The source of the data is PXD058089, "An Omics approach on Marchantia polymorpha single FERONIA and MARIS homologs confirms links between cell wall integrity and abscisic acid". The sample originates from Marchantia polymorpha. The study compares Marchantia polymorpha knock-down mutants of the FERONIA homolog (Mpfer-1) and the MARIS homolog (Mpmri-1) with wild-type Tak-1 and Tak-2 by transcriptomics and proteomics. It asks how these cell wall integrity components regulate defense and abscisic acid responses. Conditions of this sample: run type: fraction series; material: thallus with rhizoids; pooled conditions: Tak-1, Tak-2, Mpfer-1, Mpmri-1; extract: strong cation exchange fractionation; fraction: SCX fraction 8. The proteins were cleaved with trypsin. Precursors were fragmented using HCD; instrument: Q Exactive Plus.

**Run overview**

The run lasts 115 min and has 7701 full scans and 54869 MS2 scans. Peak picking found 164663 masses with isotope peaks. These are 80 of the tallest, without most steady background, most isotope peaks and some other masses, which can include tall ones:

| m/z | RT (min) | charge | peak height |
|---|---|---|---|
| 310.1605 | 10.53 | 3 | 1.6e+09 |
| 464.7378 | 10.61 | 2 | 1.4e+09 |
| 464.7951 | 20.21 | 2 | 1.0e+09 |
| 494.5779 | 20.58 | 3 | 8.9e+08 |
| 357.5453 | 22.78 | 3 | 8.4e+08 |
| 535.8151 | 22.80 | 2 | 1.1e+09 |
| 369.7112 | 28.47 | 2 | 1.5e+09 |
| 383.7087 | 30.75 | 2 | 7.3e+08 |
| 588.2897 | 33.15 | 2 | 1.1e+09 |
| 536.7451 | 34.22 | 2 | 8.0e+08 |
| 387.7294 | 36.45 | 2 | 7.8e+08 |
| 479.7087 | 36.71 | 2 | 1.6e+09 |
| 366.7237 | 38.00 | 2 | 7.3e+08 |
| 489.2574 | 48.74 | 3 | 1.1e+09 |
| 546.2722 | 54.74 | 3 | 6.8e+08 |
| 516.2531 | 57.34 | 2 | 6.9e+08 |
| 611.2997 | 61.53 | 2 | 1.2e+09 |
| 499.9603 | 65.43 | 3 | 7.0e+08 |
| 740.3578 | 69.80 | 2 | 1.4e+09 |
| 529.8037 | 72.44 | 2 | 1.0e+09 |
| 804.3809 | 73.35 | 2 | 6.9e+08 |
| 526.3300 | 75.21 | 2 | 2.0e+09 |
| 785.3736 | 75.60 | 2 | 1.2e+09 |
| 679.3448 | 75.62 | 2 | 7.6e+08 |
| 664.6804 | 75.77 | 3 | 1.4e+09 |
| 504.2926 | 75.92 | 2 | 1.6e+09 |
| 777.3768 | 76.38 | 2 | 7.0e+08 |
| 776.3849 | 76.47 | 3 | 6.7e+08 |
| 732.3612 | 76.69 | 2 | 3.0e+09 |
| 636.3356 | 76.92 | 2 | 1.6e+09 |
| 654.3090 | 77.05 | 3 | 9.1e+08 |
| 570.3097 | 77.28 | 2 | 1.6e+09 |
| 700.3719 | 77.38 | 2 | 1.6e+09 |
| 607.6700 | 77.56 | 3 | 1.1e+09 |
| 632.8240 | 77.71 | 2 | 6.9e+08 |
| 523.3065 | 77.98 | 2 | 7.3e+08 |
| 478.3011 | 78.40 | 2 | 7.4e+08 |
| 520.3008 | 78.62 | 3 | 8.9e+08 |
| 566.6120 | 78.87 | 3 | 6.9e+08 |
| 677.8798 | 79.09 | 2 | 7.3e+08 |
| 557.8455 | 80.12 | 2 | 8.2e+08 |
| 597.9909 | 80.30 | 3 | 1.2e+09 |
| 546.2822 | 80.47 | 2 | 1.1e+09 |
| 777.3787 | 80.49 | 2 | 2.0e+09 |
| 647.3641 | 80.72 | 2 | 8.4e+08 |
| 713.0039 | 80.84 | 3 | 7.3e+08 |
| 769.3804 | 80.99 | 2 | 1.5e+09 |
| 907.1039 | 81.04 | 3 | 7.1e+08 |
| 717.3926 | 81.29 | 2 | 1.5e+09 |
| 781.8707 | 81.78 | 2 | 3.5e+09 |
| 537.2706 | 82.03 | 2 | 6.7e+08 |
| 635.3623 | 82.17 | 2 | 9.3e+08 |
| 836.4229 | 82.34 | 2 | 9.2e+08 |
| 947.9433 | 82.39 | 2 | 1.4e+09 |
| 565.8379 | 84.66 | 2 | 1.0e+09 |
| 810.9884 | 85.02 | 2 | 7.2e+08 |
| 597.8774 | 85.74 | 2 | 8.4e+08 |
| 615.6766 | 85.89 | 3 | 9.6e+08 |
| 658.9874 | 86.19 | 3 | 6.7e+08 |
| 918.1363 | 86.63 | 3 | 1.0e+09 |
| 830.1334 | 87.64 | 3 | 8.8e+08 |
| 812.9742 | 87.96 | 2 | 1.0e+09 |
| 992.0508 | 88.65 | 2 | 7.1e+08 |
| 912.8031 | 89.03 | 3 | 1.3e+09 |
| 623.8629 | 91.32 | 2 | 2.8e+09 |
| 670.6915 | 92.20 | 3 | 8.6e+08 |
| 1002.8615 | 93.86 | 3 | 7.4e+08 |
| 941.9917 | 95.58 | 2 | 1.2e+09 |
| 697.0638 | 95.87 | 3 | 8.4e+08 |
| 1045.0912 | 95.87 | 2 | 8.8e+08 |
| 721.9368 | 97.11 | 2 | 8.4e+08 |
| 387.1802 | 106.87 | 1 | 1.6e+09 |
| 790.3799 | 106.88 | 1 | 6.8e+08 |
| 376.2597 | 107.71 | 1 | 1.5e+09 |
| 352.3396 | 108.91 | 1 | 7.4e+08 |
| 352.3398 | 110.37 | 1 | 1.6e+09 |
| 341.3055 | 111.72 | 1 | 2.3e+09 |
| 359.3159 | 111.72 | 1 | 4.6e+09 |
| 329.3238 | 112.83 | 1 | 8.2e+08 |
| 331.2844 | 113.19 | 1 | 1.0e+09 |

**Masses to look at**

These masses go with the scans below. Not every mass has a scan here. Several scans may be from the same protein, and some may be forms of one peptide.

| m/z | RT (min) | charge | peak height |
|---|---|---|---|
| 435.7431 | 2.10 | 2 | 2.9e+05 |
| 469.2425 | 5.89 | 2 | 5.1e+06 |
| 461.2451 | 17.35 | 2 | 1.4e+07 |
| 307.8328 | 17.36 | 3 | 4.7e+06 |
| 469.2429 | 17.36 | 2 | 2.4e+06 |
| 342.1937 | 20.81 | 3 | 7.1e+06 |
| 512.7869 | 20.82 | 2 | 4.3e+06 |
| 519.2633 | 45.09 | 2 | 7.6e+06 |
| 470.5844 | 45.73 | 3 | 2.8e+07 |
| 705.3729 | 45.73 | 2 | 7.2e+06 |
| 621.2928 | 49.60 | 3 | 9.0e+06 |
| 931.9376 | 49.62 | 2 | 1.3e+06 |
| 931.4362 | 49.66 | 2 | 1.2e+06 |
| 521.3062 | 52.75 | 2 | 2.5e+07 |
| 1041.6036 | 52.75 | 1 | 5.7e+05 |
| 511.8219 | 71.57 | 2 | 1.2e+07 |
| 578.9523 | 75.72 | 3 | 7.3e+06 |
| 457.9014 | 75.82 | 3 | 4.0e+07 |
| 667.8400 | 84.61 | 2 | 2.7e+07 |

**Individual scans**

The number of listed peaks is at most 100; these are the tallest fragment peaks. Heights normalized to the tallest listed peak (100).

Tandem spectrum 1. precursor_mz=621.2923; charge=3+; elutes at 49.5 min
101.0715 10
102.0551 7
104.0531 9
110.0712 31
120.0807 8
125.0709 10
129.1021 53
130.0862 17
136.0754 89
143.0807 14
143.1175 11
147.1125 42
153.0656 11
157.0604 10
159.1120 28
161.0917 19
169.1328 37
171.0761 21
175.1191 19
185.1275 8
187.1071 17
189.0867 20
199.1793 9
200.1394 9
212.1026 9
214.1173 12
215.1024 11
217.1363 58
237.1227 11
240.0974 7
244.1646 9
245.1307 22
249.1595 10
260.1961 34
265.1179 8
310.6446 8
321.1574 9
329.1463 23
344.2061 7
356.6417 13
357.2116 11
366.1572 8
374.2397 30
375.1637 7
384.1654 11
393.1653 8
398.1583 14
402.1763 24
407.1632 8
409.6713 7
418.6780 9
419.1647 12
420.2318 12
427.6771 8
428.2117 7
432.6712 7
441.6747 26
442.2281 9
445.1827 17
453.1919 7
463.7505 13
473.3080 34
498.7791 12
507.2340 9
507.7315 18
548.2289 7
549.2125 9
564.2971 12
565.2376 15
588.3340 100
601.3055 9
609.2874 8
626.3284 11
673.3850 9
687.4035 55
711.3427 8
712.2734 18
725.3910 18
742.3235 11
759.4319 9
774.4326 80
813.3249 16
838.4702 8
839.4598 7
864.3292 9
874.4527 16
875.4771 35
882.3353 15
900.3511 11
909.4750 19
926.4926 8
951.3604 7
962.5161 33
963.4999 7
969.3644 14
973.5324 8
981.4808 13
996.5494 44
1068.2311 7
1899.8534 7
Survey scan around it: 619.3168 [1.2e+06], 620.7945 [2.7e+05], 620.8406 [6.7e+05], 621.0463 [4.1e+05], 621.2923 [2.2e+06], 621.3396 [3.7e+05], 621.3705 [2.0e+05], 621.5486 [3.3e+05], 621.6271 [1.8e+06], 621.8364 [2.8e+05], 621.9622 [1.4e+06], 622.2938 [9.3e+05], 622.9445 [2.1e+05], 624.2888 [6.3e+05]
Ranked matches:
* YTHYM[+15.9949]TSSTSVDVNLK (very strong)
Protein: phosphoenolpyruvate carboxykinase (ATP) (AXG93_3791s1110, A0A176WQ52)
Assignments: immonium M = 104.0531, immonium H = 110.0712, y1-H2O+ = 129.1021, y1-NH3+ = 130.0862, immonium Y = 136.0754, y1+ = 147.1125, int(SV-CO) = 159.1120, int(TS-CO) = 161.0917, int(TS-H2O) = 171.0761, int(SV) = 187.1071, int(TS) = 189.0867, int(VN) = 214.1173, int(VD) = 215.1024, a2+ = 237.1227, y2+ = 260.1961, b2+ = 265.1179, int(DVN) = 329.1463, y6++ = 344.2061, b5++ = 356.6417, y3-NH3+ = 357.2116, y3+ = 374.2397, b3-H2O+ = 384.1654, b6-H2O++ = 398.1583, b3+ = 402.1763, b6++ = 407.1632, int(VDVN) = 428.2117, b7-H2O++ = 441.6747, int(DVNL) = 442.2281, y4+ = 473.3080, int(THYM[+15.9949]) = 549.2125, b4+ = 565.2376, y5+ = 588.3340, y6+ = 687.4035, b5+ = 712.2734, y7+ = 774.4326, b6+ = 813.3249, y8+ = 875.4771, b7-H2O+ = 882.3353, b7+ = 900.3511, y9+ = 962.5161, b8-H2O+ = 969.3644

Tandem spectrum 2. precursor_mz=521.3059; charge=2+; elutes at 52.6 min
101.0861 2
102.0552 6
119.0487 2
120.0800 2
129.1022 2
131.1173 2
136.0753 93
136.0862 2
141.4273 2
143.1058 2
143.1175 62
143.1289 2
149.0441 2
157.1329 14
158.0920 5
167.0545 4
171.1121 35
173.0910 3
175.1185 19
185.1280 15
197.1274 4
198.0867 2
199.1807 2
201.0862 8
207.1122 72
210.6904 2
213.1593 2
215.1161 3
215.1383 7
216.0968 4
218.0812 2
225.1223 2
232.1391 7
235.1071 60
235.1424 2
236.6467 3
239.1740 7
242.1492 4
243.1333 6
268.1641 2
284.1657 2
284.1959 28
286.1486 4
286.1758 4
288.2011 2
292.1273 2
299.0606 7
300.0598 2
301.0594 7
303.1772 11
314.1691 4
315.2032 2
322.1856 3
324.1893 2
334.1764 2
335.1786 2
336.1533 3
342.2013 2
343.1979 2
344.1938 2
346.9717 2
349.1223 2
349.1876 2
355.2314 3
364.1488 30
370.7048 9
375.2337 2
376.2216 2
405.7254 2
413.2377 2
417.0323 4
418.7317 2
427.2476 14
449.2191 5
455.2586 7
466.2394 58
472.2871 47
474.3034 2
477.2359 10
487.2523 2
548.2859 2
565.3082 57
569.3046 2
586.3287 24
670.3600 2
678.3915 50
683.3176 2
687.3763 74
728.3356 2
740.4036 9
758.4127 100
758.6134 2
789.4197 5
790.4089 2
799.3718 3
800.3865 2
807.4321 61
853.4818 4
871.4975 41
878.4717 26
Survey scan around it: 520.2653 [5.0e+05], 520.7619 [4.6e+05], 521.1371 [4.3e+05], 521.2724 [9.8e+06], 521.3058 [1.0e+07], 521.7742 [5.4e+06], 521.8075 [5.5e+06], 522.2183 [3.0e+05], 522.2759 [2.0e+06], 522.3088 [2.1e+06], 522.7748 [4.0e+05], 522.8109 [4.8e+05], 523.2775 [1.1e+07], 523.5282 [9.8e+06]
Ranked matches:
* GIIATNPSLR (very strong)
Protein: 3'(2'),5'-bisphosphate nucleotidase (AXG93_4697s1090, A0A176VPY3)
Assignments: a2+ = 143.1175, y1-NH3+ = 158.0920, b2+ = 171.1121, y1+ = 175.1185, int(IAT-H2O) = 268.1641, b3+ = 284.1959, int(IAT) = 286.1758, y2+ = 288.2011, y6++ = 344.1938, b4+ = 355.2314, y7-H2O++ = 370.7048, y3+ = 375.2337, y8-H2O++ = 427.2476, y4-NH3+ = 455.2586, y4+ = 472.2871, y5-NH3+ = 569.3046, y5+ = 586.3287, y6+ = 687.3763, y7-H2O+ = 740.4036, y7+ = 758.4127, y8-H2O+ = 853.4818, y8+ = 871.4975
Likely also present: YAELVYAGR/2 at m/z 521.27, with y2+ = 232.1391, b2+ = 235.1071, y3+ = 303.1772, b3+ = 364.1488, y4+ = 466.2394, b4+ = 477.2359, y5+ = 565.3082, y6+ = 678.3915, y7+ = 807.4321, y8+ = 878.4717

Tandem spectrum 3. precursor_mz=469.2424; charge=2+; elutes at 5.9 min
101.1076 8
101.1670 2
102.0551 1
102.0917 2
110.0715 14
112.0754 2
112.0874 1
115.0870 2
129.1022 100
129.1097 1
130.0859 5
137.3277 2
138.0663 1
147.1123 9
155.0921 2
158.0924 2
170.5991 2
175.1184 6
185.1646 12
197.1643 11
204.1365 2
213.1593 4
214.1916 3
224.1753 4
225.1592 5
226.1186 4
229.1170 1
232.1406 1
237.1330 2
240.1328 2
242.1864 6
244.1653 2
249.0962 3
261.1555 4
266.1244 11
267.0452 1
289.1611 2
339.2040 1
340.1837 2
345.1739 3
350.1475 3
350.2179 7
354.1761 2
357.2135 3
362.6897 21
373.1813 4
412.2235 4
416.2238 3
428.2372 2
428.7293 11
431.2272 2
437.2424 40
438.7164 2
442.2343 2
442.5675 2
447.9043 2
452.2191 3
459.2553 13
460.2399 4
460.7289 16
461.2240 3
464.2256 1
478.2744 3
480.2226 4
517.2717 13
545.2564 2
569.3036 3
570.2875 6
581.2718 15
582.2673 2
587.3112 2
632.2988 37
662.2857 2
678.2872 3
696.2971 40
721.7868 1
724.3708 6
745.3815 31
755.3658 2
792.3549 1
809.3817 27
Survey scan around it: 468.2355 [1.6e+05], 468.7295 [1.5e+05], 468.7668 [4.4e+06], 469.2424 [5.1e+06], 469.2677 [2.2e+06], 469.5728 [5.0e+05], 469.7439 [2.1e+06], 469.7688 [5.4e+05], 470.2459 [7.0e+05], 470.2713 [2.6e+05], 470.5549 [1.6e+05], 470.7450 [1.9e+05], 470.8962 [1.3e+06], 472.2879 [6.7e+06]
Ranked matches:
* KLDTTM[+15.9949]GR (moderate)
* KIDTTM[+15.9949]GR (very weak)
Protein: phosphoenolpyruvate carboxykinase (ATP) (AXG93_3791s1110, A0A176WQ52)
Assignments for the first candidate: a1+ = 101.1076, immonium R-NH3 = 112.0874, y1-NH3+ = 158.0924, y1+ = 175.1184, a2+ = 214.1916, b2-H2O+ = 224.1753, b2-NH3+ = 225.1592, y2+ = 232.1406, b2+ = 242.1864, b3-H2O+ = 339.2040, b3-NH3+ = 340.1837, b3+ = 357.2135, b7-H2O++ = 373.1813, y4-CH4SO+ = 416.2238, parent-CH4SO++ = 437.2424, parent-H2O++ = 460.2399, parent-NH3++ = 460.7289, y4+ = 480.2226, y5-CH4SO+ = 517.2717, y5+ = 581.2718, y6-CH4SO+ = 632.2988, y6-H2O+ = 678.2872, y6+ = 696.2971, y7-CH4SO+ = 745.3815, y7-NH3+ = 792.3549, y7+ = 809.3817

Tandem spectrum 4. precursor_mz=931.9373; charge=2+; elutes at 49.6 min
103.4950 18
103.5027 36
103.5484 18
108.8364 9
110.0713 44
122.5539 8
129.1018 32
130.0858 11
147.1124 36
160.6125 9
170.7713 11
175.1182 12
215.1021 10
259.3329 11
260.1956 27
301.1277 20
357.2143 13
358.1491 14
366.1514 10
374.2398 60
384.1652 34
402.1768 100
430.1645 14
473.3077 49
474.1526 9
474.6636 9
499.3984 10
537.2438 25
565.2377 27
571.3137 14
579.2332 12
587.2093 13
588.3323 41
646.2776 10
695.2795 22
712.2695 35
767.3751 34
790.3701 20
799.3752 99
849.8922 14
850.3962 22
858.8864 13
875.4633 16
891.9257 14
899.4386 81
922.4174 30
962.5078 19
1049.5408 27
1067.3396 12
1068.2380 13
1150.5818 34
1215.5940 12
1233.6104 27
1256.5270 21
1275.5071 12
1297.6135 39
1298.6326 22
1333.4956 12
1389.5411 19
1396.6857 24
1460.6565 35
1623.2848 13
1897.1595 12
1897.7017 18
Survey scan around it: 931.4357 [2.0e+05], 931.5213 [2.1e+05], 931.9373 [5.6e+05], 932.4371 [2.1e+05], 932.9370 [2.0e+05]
Ranked matches:
* YTHYM[+15.9949]TSSTSVDVNLK at M+1 (very strong)
Protein: phosphoenolpyruvate carboxykinase (ATP) (AXG93_3791s1110, A0A176WQ52)
Assignments: immonium H = 110.0713, y1-H2O+ = 129.1018, y1-NH3+ = 130.0858, y1+ = 147.1124, int(VD) = 215.1021, y2+ = 260.1956, int(HY) = 301.1277, y3-NH3+ = 357.2143, y3+ = 374.2398, b3-H2O+ = 384.1652, b3+ = 402.1768, y4+ = 473.3077, a4+ = 537.2438, b4+ = 565.2377, y5-NH3+ = 571.3137, b10-H2O++ = 579.2332, y5+ = 588.3323, b12++ = 695.2795, b5+ = 712.2695, y14-CH4SO++ = 767.3751, y14-H2O++ = 790.3701, y14++ = 799.3752, y15++ = 849.8922, y15++ isotope = 850.3962, y8+ = 875.4633, parent-H2O++ = 922.4174, y9+ = 962.5078, y10+ = 1049.5408, y11+ = 1150.5818, b11-H2O+ = 1256.5270, y12+ = 1297.6135, b12+ = 1389.5411, y13-CH4SO+ = 1396.6857

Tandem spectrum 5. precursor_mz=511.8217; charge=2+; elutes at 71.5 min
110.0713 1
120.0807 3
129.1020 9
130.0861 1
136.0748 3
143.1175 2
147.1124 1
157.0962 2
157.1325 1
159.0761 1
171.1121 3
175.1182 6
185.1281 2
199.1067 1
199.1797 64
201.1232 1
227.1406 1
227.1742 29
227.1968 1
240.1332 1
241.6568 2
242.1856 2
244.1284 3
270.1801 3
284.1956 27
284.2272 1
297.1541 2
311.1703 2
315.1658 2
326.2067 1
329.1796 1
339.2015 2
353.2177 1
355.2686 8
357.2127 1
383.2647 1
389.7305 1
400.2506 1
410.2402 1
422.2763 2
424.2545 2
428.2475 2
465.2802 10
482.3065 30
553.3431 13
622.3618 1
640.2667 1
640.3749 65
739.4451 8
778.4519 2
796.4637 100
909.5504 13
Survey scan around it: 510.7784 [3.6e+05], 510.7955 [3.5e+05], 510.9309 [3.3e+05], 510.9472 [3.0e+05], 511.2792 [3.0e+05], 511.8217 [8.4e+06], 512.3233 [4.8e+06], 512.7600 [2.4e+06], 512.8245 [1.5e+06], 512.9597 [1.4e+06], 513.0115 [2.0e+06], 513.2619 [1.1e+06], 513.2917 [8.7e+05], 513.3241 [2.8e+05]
Ranked matches:
* ILGVSAPPIR (very strong)
Protein: 3'(2'),5'-bisphosphate nucleotidase (AXG93_4697s1090, A0A176VPY3)
Assignments: int(GV-CO) = 129.1020, int(LG-CO) = 143.1175, int(GV) = 157.0962, int(SA) = 159.0761, int(LG) = 171.1121, y1+ = 175.1182, a2+ = 199.1797, b2+ = 227.1742, int(GVS) = 244.1284, int(LGV) = 270.1801, b3+ = 284.1956, int(GVSA) = 315.1658, a4+ = 355.2686, int(LGVS) = 357.2127, b4+ = 383.2647, y8-H2O++ = 389.7305, y4-NH3+ = 465.2802, y4+ = 482.3065, y5+ = 553.3431, y6-H2O+ = 622.3618, y6+ = 640.3749, y7+ = 739.4451, y8-H2O+ = 778.4519, y8+ = 796.4637, y9+ = 909.5504

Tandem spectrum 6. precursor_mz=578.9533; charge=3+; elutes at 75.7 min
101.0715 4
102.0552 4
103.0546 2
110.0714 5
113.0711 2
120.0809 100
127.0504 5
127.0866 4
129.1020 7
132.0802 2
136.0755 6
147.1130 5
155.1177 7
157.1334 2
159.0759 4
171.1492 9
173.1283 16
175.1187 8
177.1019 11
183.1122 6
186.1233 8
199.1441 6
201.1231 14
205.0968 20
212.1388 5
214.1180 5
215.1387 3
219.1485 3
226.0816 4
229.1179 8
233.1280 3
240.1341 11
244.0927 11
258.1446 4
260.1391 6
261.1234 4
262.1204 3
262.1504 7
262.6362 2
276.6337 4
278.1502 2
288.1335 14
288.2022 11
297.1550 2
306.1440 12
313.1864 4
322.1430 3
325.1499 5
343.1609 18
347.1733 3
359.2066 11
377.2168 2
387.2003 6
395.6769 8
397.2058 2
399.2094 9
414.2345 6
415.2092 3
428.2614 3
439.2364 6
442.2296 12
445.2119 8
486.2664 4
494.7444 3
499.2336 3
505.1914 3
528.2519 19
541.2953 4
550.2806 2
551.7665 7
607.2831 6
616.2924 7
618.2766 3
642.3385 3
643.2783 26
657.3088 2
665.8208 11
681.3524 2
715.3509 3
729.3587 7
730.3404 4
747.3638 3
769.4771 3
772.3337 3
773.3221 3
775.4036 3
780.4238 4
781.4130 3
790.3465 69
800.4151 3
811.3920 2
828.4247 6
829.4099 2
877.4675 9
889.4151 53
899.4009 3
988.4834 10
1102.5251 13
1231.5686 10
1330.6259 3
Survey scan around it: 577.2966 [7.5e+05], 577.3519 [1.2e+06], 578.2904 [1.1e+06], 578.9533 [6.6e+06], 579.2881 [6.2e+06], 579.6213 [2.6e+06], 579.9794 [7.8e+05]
Ranked matches:
* FGTVVENVVFDEHSR (very strong)
Protein: phosphoenolpyruvate carboxykinase (ATP) (AXG93_3791s1110, A0A176WQ52)
Assignments: immonium E = 102.0552, immonium H = 110.0714, immonium F = 120.0809, int(GT) = 159.0759, int(VV-CO) = 171.1492, int(TV-CO) = 173.1283, y1+ = 175.1187, a2+ = 177.1019, int(TV-H2O) = 183.1122, int(NV-CO) = 186.1233, int(VV) = 199.1441, int(TV) = 201.1231, b2+ = 205.0968, int(NV) = 214.1180, int(EN-H2O) = 226.0816, int(VE) = 229.1179, int(GTV-H2O) = 240.1341, int(EN) = 244.0927, int(GTV) = 258.1446, y2+ = 262.1504, a3+ = 278.1502, b3-H2O+ = 288.1335, b3+ = 306.1440, int(NVV) = 313.1864, y5++ = 322.1430, int(VEN-H2O) = 325.1499, int(VEN) = 343.1609, b4-H2O+ = 387.2003, y6++ = 395.6769, y3+ = 399.2094, int(VVEN) = 442.2296, y7++ = 445.2119, b5-H2O+ = 486.2664, y8++ = 494.7444, y4+ = 528.2519, y9++ = 551.7665, y10-H2O++ = 607.2831, y10++ = 616.2924, y5+ = 643.2783, y11-NH3++ = 657.3088, y11++ = 665.8208, y12++ = 715.3509, b7-H2O+ = 729.3587, b7-NH3+ = 730.3404, b7+ = 747.3638, y6-H2O+ = 772.3337, y6-NH3+ = 773.3221, y6+ = 790.3465, b8-H2O+ = 828.4247, b8-NH3+ = 829.4099, y7+ = 889.4151, y8+ = 988.4834, y9+ = 1102.5251, y10+ = 1231.5686, y11+ = 1330.6259

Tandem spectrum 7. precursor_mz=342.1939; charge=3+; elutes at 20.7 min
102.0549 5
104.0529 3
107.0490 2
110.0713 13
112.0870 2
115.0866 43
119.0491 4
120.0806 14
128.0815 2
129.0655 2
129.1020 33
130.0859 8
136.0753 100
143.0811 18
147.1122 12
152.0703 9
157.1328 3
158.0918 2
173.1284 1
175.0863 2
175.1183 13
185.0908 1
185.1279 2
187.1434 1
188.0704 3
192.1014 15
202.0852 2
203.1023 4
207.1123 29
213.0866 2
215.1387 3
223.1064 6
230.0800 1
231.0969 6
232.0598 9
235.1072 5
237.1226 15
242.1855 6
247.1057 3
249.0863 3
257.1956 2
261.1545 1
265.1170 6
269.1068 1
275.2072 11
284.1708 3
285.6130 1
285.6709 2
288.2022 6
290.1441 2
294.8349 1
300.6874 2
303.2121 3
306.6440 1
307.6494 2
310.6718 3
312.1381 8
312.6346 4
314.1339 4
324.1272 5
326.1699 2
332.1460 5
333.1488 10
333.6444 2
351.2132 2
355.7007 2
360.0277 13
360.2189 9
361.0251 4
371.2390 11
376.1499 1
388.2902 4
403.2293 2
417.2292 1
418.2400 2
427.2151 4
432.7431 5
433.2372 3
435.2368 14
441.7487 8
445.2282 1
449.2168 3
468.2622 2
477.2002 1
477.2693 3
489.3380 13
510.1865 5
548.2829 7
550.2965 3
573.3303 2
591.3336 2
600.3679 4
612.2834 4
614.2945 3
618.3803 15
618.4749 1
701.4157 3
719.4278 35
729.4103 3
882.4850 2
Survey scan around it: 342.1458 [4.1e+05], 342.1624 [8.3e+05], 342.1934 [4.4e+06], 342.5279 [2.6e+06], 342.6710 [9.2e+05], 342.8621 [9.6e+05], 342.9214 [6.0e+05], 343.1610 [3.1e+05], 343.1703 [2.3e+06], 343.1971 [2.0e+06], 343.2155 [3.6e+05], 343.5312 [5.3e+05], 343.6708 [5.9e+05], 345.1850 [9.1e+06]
Ranked matches:
* AAYTETLKK (very strong)
Protein: phosphoenolpyruvate carboxykinase (ATP) (AXG93_3791s1110, A0A176WQ52)
Assignments: immonium E = 102.0549, a2+ = 115.0866, y1-H2O+ = 129.1020, y1-NH3+ = 130.0859, immonium Y = 136.0753, b2+ = 143.0811, y1+ = 147.1122, int(TL-CO) = 187.1434, int(TE-CO) = 203.1023, int(AY-CO) = 207.1123, int(TE-H2O) = 213.0866, int(TL) = 215.1387, int(TE) = 231.0969, int(AY) = 235.1072, int(YT-CO) = 237.1226, int(LK) = 242.1855, int(YT-H2O) = 247.1057, y2-H2O+ = 257.1956, int(YT) = 265.1170, y2+ = 275.2072, y7+++ = 294.8349, y5-H2O++ = 300.6874, int(TET-H2O) = 314.1339, int(TET) = 332.1460, y6-H2O++ = 351.2132, y6++ = 360.2189, y3+ = 388.2902, y7-H2O++ = 432.7431, y7-NH3++ = 433.2372, y7++ = 441.7487, int(TETL) = 445.2282, y8-H2O++ = 468.2622, y8++ = 477.2693, y4+ = 489.3380, y5-H2O+ = 600.3679, y5+ = 618.3803, y6-H2O+ = 701.4157, y6+ = 719.4278, y7+ = 882.4850

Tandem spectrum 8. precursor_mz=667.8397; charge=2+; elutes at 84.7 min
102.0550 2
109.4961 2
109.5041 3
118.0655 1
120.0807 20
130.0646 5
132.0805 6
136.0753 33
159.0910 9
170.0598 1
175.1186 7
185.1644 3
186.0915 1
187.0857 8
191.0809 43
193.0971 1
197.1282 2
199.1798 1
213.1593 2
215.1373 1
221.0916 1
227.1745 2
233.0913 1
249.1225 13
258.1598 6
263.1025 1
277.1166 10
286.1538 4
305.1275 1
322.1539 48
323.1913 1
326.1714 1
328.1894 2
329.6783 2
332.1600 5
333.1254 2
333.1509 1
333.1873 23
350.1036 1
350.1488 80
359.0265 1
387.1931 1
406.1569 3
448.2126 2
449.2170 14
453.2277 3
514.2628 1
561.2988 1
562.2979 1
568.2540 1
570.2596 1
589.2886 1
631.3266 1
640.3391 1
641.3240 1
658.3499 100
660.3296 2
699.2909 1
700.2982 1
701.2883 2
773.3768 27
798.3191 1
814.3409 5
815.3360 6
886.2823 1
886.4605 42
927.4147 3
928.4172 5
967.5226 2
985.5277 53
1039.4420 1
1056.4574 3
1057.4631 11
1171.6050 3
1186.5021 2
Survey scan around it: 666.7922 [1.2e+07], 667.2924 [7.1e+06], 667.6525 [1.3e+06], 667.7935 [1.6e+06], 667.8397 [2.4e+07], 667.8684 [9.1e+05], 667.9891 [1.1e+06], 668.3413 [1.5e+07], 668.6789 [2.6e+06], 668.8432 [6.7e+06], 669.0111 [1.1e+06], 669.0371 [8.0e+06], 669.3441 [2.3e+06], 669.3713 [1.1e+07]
Ranked matches:
* YWVLDPIDGTR (very strong)
Protein: 3'(2'),5'-bisphosphate nucleotidase (AXG93_4697s1090, A0A176VPY3)
Assignments: immonium Y = 136.0753, immonium W = 159.0910, y1+ = 175.1186, int(VL-CO) = 185.1644, int(VL) = 213.1593, int(WV-CO) = 258.1598, int(WV) = 286.1538, a2+ = 322.1539, int(LDP) = 326.1714, y6++ = 329.6783, y3+ = 333.1873, b2+ = 350.1488, y7++ = 387.1931, y4+ = 448.2126, b3+ = 449.2170, int(WVLD) = 514.2628, y5+ = 561.2988, b4+ = 562.2979, y6-H2O+ = 640.3391, y6-NH3+ = 641.3240, y6+ = 658.3499, y7+ = 773.3768, y8+ = 886.4605, y9-H2O+ = 967.5226, y9+ = 985.5277, y10+ = 1171.6050
Likely also present: FEELNMDMFR/2 at m/z 666.29, with b2+ = 277.1166, b3+ = 406.1569, y3+ = 453.2277, y4+ = 568.2540, y5+ = 699.2909

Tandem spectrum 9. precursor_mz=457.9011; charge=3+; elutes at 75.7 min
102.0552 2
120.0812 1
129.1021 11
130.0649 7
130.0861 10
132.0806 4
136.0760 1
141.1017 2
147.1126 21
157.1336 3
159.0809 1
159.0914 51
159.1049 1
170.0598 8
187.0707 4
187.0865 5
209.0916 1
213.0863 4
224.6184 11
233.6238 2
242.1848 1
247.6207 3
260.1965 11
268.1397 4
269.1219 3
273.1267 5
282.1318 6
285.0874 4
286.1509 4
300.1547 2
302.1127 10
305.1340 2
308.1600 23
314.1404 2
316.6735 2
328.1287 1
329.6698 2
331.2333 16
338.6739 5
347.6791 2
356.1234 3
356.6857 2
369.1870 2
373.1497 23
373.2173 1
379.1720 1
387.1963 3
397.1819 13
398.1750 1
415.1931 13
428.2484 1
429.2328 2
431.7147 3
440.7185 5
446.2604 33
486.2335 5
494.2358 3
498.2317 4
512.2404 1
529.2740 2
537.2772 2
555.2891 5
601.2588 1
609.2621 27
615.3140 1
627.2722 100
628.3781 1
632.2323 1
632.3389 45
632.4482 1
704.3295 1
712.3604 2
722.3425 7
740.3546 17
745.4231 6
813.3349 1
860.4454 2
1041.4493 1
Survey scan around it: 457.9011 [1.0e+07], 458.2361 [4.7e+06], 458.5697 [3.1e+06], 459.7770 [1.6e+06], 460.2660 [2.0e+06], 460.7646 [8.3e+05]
Ranked matches:
* EREPDIWDAIK (very strong)
Protein: phosphoenolpyruvate carboxykinase (ATP) (AXG93_3791s1110, A0A176WQ52)
Assignments: a1+ = 102.0552, y1-H2O+ = 129.1021, y1-NH3+ = 130.0861, y1+ = 147.1126, immonium W = 159.0914, int(DA) = 187.0707, int(PD) = 213.0863, y2-H2O+ = 242.1848, b4-H2O++ = 247.6207, y2+ = 260.1965, b2-H2O+ = 268.1397, b2-NH3+ = 269.1219, b2+ = 286.1509, int(DAI) = 300.1547, int(WD) = 302.1127, b5-H2O++ = 305.1340, y5-NH3++ = 308.1600, b5++ = 314.1404, y5++ = 316.6735, y3+ = 331.2333, int(WDA) = 373.1497, y6++ = 373.2173, a3+ = 387.1963, b3-H2O+ = 397.1819, b3+ = 415.1931, y4-H2O+ = 428.2484, y4-NH3+ = 429.2328, y4+ = 446.2604, int(IWDA) = 486.2335, b4-H2O+ = 494.2358, int(REPD) = 498.2317, b4+ = 512.2404, b5-H2O+ = 609.2621, y5-NH3+ = 615.3140, b5+ = 627.2722, y5+ = 632.3389, a6+ = 712.3604, b6-H2O+ = 722.3425, b6+ = 740.3546, y6+ = 745.4231, y7+ = 860.4454

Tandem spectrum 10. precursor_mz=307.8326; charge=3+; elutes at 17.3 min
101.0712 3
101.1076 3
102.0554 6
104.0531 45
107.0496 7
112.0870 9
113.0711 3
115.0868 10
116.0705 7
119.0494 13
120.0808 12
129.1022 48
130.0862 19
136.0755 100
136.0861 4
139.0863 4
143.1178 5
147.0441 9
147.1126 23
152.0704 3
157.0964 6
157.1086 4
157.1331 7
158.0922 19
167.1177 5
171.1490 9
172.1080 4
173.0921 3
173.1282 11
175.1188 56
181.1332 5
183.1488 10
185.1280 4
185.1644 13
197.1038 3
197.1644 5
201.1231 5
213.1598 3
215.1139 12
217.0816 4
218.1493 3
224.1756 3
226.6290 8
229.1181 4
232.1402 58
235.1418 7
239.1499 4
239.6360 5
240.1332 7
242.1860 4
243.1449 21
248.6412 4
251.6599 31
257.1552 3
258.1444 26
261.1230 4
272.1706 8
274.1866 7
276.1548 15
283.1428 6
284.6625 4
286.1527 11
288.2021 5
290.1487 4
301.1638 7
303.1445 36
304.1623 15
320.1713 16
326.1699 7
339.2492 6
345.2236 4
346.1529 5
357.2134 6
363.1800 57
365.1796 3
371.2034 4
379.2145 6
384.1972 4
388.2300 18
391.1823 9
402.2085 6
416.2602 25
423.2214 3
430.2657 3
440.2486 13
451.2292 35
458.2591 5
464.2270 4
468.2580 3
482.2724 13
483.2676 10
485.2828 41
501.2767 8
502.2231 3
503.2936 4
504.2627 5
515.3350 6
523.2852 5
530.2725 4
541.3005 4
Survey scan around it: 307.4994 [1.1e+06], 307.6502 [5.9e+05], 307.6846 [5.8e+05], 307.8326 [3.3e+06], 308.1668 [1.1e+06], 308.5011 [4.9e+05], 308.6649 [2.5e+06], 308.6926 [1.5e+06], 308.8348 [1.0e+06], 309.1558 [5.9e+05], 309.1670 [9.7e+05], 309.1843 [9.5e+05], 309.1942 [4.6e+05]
Ranked matches:
* KLDTTMGR (moderate)
* KIDTTMGR (very weak)
Protein: phosphoenolpyruvate carboxykinase (ATP) (AXG93_3791s1110, A0A176WQ52)
Assignments for the first candidate: a1+ = 101.1076, immonium M = 104.0531, immonium R-NH3 = 112.0870, y1-H2O+ = 157.1086, y1-NH3+ = 158.0922, y1+ = 175.1188, y2-NH3+ = 215.1139, b2-H2O+ = 224.1756, y2+ = 232.1402, b2+ = 242.1860, y5++ = 283.1428, y3-NH3+ = 346.1529, b3+ = 357.2134, y3+ = 363.1800, b7-H2O++ = 365.1796, a4+ = 430.2657, b4-H2O+ = 440.2486, b4+ = 458.2591, y4+ = 464.2270, b5-H2O+ = 541.3005

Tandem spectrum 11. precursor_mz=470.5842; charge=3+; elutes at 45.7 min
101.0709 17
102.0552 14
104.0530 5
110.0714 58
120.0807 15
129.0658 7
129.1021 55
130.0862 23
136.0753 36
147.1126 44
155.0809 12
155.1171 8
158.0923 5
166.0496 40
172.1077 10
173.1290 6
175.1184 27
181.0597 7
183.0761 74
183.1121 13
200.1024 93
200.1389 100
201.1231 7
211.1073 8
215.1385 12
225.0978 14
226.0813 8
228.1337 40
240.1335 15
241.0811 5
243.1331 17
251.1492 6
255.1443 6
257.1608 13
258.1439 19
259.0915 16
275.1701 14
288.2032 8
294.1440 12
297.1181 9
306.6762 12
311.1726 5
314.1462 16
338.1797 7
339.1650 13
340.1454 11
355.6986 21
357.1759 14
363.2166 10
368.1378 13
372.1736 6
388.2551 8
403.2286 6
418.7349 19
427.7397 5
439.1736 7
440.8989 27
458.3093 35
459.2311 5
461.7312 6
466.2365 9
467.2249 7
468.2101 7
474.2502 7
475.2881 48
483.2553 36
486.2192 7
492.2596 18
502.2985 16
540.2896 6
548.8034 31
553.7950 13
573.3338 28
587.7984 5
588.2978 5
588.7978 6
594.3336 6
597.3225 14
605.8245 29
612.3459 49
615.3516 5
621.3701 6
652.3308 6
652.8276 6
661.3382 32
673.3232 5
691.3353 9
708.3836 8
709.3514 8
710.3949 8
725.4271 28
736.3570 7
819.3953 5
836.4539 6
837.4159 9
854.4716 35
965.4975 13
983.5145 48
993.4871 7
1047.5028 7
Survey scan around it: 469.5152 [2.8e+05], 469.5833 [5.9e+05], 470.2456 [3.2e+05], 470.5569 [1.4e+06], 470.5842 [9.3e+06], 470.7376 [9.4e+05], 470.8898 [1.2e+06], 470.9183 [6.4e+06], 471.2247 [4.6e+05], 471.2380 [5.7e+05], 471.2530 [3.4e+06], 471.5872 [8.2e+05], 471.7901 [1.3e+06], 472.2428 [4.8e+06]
Ranked matches:
* AQNLEELHSLQK (very strong)
Protein: phosphoenolpyruvate carboxykinase (ATP) (AXG93_3791s1110, A0A176WQ52)
Assignments: immonium Q = 101.0709, immonium E = 102.0552, immonium H = 110.0714, y1-H2O+ = 129.1021, y1-NH3+ = 130.0862, y1+ = 147.1126, a2+ = 172.1077, int(SL-CO) = 173.1290, b2-NH3+ = 183.0761, int(SL-H2O) = 183.1121, b2+ = 200.1024, int(NL-CO) = 200.1389, int(SL) = 201.1231, int(LE-CO) = 215.1385, int(HS) = 225.0978, int(NL) = 228.1337, int(EE-H2O) = 241.0811, int(LE) = 243.1331, int(LH) = 251.1492, y2-H2O+ = 257.1608, y2-NH3+ = 258.1439, int(EE) = 259.0915, y2+ = 275.1701, b3-NH3+ = 297.1181, y5++ = 306.6762, b3+ = 314.1462, int(LHS) = 338.1797, int(NLE-H2O) = 339.1650, int(NLE) = 357.1759, y6++ = 363.2166, int(LEE) = 372.1736, y3+ = 388.2551, y7-H2O++ = 418.7349, y7++ = 427.7397, b8-H2O++ = 459.2311, int(HSLQ) = 466.2365, int(ELHS) = 467.2249, y4+ = 475.2881, y8-H2O++ = 483.2553, int(NLEE) = 486.2192, y8++ = 492.2596, y9-NH3++ = 540.2896, y9++ = 548.8034, y5-H2O+ = 594.3336, y10++ = 605.8245, y5+ = 612.3459, y11-NH3++ = 661.3382, y6+ = 725.4271, y7-H2O+ = 836.4539, y7+ = 854.4716, y8-H2O+ = 965.4975, y8+ = 983.5145

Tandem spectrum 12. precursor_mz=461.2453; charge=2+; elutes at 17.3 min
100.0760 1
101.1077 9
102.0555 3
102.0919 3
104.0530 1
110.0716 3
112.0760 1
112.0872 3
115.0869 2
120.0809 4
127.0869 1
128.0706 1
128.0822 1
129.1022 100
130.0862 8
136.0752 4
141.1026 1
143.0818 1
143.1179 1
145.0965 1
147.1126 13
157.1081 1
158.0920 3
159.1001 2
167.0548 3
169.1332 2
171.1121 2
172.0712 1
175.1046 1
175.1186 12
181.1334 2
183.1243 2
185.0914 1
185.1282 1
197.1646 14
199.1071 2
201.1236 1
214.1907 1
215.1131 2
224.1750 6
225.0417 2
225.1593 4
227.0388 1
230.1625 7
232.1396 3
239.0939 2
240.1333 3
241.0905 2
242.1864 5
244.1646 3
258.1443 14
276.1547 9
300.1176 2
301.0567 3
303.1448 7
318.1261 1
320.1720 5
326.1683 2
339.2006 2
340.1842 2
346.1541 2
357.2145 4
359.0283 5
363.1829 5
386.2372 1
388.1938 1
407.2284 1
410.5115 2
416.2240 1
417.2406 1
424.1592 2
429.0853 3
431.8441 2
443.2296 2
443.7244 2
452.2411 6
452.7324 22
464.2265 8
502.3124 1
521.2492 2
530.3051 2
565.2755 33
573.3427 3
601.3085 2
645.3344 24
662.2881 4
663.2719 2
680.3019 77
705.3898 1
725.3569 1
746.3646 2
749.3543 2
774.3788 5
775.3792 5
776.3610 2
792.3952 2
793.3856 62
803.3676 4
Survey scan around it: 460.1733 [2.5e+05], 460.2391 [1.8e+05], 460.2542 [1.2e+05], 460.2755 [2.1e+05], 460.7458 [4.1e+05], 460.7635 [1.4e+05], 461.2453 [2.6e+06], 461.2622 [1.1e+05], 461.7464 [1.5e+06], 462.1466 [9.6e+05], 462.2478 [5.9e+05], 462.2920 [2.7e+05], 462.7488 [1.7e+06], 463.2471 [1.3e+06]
Ranked matches:
* KLDTTMGR (moderate)
* KIDTTMGR (very weak)
Protein: phosphoenolpyruvate carboxykinase (ATP) (AXG93_3791s1110, A0A176WQ52)
Assignments for the first candidate: a1+ = 101.1077, immonium M = 104.0530, immonium R-NH3 = 112.0872, y1-H2O+ = 157.1081, y1-NH3+ = 158.0920, y1+ = 175.1186, a2+ = 214.1907, y2-NH3+ = 215.1131, b2-H2O+ = 224.1750, b2-NH3+ = 225.1593, y2+ = 232.1396, b2+ = 242.1864, int(DTT-H2O) = 300.1176, int(DTT) = 318.1261, b3-H2O+ = 339.2006, b3-NH3+ = 340.1842, y3-NH3+ = 346.1541, b3+ = 357.2145, y3+ = 363.1829, y7-H2O++ = 388.1938, parent-H2O++ = 452.2411, parent-NH3++ = 452.7324, y4+ = 464.2265, y5+ = 565.2755, y6-H2O+ = 662.2881, y6-NH3+ = 663.2719, y6+ = 680.3019, y7-H2O+ = 775.3792, y7-NH3+ = 776.3610, y7+ = 793.3856

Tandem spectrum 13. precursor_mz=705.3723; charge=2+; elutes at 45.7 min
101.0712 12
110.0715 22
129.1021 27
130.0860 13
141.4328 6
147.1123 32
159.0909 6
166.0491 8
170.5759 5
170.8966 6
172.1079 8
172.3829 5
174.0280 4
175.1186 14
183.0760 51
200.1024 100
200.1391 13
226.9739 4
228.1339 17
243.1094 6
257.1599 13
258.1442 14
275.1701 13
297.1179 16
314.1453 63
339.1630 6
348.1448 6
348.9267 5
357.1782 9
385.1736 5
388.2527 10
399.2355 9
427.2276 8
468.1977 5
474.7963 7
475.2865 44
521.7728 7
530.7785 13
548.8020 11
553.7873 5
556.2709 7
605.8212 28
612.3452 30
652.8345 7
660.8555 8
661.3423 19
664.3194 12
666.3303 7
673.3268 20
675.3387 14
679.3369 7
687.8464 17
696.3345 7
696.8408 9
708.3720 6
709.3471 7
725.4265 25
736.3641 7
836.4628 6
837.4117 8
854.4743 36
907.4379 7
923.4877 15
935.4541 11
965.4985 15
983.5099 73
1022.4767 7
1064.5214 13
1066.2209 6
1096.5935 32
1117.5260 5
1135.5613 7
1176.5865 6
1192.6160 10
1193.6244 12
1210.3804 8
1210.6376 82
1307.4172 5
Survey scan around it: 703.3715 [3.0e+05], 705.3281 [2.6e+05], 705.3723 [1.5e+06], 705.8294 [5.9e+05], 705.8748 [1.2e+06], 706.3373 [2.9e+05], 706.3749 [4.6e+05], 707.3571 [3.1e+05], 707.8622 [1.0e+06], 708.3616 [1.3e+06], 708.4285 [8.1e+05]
Same neutral mass as scan 11, at another charge and at about the same time. The peaks in common include that scan's y3+, y4+, y5+, y6+, y7+, y8+, y9++ and y10++.
Ranked matches:
* AQNLEELHSLQK (very strong)
Protein: phosphoenolpyruvate carboxykinase (ATP) (AXG93_3791s1110, A0A176WQ52)
Assignments: immonium Q = 101.0712, immonium H = 110.0715, y1-H2O+ = 129.1021, y1-NH3+ = 130.0860, y1+ = 147.1123, a2+ = 172.1079, b2-NH3+ = 183.0760, b2+ = 200.1024, int(NL-CO) = 200.1391, int(NL) = 228.1339, int(QN) = 243.1094, y2-H2O+ = 257.1599, y2-NH3+ = 258.1442, y2+ = 275.1701, b3-NH3+ = 297.1179, b3+ = 314.1453, int(NLE-H2O) = 339.1630, int(NLE) = 357.1782, y3+ = 388.2527, a4+ = 399.2355, b4+ = 427.2276, y4+ = 475.2865, y9++ = 548.8020, b5+ = 556.2709, y10++ = 605.8212, y5+ = 612.3452, y11-NH3++ = 661.3423, y6+ = 725.4265, y7-H2O+ = 836.4628, y7+ = 854.4743, b8+ = 935.4541, y8-H2O+ = 965.4985, y8+ = 983.5099, b9+ = 1022.4767, y9+ = 1096.5935, b10+ = 1135.5613, y10-H2O+ = 1192.6160, y10-H2O+ isotope = 1193.6244, y10+ = 1210.6376

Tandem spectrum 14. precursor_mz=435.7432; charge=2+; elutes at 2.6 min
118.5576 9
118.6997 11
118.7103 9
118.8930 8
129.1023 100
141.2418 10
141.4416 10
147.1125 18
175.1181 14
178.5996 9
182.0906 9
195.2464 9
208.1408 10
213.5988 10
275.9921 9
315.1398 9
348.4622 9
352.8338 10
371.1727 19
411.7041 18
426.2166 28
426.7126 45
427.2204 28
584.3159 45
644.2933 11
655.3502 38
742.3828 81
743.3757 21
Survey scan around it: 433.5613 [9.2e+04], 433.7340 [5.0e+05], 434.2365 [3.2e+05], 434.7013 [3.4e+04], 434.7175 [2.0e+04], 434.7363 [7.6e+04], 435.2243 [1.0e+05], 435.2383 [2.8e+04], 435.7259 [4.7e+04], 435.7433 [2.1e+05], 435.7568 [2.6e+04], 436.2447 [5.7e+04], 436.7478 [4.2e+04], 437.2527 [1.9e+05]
Ranked matches:
* KSAPNTPR (strong)
Protein: phosphoenolpyruvate carboxykinase (ATP) (AXG93_3791s1110, A0A176WQ52)
Assignments: y1+ = 175.1181, y5+ = 584.3159, y6+ = 655.3502, y7+ = 742.3828

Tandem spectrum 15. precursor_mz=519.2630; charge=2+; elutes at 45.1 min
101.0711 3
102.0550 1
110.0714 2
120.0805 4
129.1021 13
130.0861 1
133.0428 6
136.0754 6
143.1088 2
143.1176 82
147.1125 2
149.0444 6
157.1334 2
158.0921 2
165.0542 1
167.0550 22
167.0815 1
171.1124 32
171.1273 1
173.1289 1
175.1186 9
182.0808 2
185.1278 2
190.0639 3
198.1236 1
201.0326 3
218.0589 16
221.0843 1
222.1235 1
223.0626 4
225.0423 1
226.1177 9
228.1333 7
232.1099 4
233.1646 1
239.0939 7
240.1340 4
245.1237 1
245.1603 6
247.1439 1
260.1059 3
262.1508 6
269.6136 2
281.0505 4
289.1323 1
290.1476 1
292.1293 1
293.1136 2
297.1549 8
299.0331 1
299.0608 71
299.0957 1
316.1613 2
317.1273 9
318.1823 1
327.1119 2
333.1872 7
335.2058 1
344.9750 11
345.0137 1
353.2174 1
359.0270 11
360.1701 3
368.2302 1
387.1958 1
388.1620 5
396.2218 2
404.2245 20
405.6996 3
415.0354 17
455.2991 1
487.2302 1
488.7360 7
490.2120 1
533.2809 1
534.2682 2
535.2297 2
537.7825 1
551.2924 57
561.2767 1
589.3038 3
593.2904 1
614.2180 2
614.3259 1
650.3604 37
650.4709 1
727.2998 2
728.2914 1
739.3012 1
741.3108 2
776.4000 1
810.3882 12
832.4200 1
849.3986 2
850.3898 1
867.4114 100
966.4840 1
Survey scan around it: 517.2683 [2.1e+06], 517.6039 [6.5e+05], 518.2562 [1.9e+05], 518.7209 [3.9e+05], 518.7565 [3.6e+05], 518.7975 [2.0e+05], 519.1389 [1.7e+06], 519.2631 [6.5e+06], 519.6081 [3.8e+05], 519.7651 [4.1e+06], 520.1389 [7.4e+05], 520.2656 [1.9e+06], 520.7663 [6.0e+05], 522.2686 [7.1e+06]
Ranked matches:
* AVGC[+57.0215]VFAASR (very strong)
Protein: 3'(2'),5'-bisphosphate nucleotidase (AXG93_4697s1090, A0A176VPY3)
Assignments: immonium F = 120.0805, immonium C(cam) = 133.0428, a2+ = 143.1176, y1-NH3+ = 158.0921, b2+ = 171.1124, y1+ = 175.1186, int(GC[+57.0215]-CO) = 190.0639, int(GC[+57.0215]) = 218.0589, b3+ = 228.1333, int(C[+57.0215]V-CO) = 232.1099, y2-NH3+ = 245.1237, int(VF) = 247.1439, int(C[+57.0215]V) = 260.1059, y2+ = 262.1508, int(FAA) = 290.1476, y3-NH3+ = 316.1613, int(VGC[+57.0215]) = 317.1273, int(VFA) = 318.1823, y3+ = 333.1872, a4+ = 360.1701, y4-NH3+ = 387.1958, b4+ = 388.1620, y4+ = 404.2245, y7++ = 405.6996, b5+ = 487.2302, y5-H2O+ = 533.2809, y5-NH3+ = 534.2682, y5+ = 551.2924, y6+ = 650.3604, y7+ = 810.3882, y8-H2O+ = 849.3986, y8-NH3+ = 850.3898, y8+ = 867.4114, y9+ = 966.4840

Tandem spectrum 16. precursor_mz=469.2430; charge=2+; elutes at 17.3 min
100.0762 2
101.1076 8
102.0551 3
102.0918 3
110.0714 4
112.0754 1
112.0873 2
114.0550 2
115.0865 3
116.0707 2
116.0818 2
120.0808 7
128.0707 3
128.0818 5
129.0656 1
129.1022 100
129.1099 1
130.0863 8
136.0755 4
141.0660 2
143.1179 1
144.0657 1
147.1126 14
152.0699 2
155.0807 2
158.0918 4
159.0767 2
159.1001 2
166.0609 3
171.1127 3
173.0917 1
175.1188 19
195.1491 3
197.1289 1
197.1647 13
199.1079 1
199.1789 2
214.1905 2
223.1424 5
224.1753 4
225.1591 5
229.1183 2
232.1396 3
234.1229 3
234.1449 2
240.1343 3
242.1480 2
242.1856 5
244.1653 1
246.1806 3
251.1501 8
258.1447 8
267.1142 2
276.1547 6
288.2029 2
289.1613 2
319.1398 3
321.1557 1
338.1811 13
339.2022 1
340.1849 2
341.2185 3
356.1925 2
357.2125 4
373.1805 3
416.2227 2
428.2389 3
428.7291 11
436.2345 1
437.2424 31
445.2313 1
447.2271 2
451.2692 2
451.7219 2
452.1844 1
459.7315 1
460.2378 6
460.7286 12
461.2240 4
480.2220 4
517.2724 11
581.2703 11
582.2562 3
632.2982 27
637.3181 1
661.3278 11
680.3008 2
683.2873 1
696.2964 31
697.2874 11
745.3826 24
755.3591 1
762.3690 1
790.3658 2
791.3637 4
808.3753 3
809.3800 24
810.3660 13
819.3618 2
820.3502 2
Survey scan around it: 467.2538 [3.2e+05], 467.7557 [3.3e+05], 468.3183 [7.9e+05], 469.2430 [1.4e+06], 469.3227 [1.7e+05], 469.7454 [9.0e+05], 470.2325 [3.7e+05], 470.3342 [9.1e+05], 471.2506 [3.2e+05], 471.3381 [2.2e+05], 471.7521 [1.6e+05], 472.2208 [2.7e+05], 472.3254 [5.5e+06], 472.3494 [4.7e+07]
Ranked matches:
* KLDTTM[+15.9949]GR (moderate)
* KIDTTM[+15.9949]GR (very weak)
Protein: phosphoenolpyruvate carboxykinase (ATP) (AXG93_3791s1110, A0A176WQ52)
Assignments for the first candidate: a1+ = 101.1076, immonium R-NH3 = 112.0873, y1-NH3+ = 158.0918, y1+ = 175.1188, a2+ = 214.1905, b2-H2O+ = 224.1753, b2-NH3+ = 225.1591, y2+ = 232.1396, b2+ = 242.1856, b3-H2O+ = 339.2022, b3-NH3+ = 340.1849, b3+ = 357.2125, b7-H2O++ = 373.1805, y4-CH4SO+ = 416.2227, parent-CH4SO++ = 437.2424, parent-H2O++ = 460.2378, parent-NH3++ = 460.7286, y4+ = 480.2220, y5-CH4SO+ = 517.2724, y5+ = 581.2703, y6-CH4SO+ = 632.2982, y6+ = 696.2964, y7-CH4SO+ = 745.3826, y7-H2O+ = 791.3637, y7+ = 809.3800

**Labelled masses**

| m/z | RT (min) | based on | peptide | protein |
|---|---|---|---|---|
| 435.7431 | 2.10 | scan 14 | KSAPNTPR | phosphoenolpyruvate carboxykinase (ATP) (A0A176WQ52) |
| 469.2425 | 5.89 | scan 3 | KLDTTM[+15.9949]GR (I or L uncertain) | phosphoenolpyruvate carboxykinase (ATP) (A0A176WQ52) |
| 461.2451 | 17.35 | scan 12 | KLDTTMGR (I or L uncertain) | phosphoenolpyruvate carboxykinase (ATP) (A0A176WQ52) |
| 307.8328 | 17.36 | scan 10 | KLDTTMGR (I or L uncertain) | phosphoenolpyruvate carboxykinase (ATP) (A0A176WQ52) |
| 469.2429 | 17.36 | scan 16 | KLDTTM[+15.9949]GR (I or L uncertain) | phosphoenolpyruvate carboxykinase (ATP) (A0A176WQ52) |
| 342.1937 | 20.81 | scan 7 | AAYTETLKK | phosphoenolpyruvate carboxykinase (ATP) (A0A176WQ52) |
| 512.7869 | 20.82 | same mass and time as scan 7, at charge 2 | AAYTETLKK | phosphoenolpyruvate carboxykinase (ATP) (A0A176WQ52) |
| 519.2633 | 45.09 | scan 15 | AVGC[+57.0215]VFAASR | 3'(2'),5'-bisphosphate nucleotidase (A0A176VPY3) |
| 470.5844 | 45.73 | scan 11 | AQNLEELHSLQK | phosphoenolpyruvate carboxykinase (ATP) (A0A176WQ52) |
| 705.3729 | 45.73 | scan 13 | AQNLEELHSLQK | phosphoenolpyruvate carboxykinase (ATP) (A0A176WQ52) |
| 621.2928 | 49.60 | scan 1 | YTHYM[+15.9949]TSSTSVDVNLK | phosphoenolpyruvate carboxykinase (ATP) (A0A176WQ52) |
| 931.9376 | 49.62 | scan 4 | YTHYM[+15.9949]TSSTSVDVNLK at M+1 | phosphoenolpyruvate carboxykinase (ATP) (A0A176WQ52) |
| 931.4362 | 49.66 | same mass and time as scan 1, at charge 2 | YTHYM[+15.9949]TSSTSVDVNLK | phosphoenolpyruvate carboxykinase (ATP) (A0A176WQ52) |
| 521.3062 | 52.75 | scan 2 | GIIATNPSLR | 3'(2'),5'-bisphosphate nucleotidase (A0A176VPY3) |
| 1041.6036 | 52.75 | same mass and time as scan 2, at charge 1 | GIIATNPSLR | 3'(2'),5'-bisphosphate nucleotidase (A0A176VPY3) |
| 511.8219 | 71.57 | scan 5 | ILGVSAPPIR | 3'(2'),5'-bisphosphate nucleotidase (A0A176VPY3) |
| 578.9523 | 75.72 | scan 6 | FGTVVENVVFDEHSR | phosphoenolpyruvate carboxykinase (ATP) (A0A176WQ52) |
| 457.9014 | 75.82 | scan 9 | EREPDIWDAIK | phosphoenolpyruvate carboxykinase (ATP) (A0A176WQ52) |
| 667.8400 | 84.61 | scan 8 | YWVLDPIDGTR | 3'(2'),5'-bisphosphate nucleotidase (A0A176VPY3) |

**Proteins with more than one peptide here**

- Scans 1, 3, 4, 6, 7, 9, 10, 11, 12, 13, 14 and 16: 7 peptides of phosphoenolpyruvate carboxykinase (ATP) (AXG93_3791s1110, A0A176WQ52). These scans cover residues 18-25, 40-59, 289-304, 403-428 and 555-563 of its 598 residues.
- Scans 2, 5, 8 and 15: 4 peptides of 3'(2'),5'-bisphosphate nucleotidase (AXG93_4697s1090, A0A176VPY3). These scans cover residues 178-188, 234-243, 294-303 and 371-380 of its 404 residues.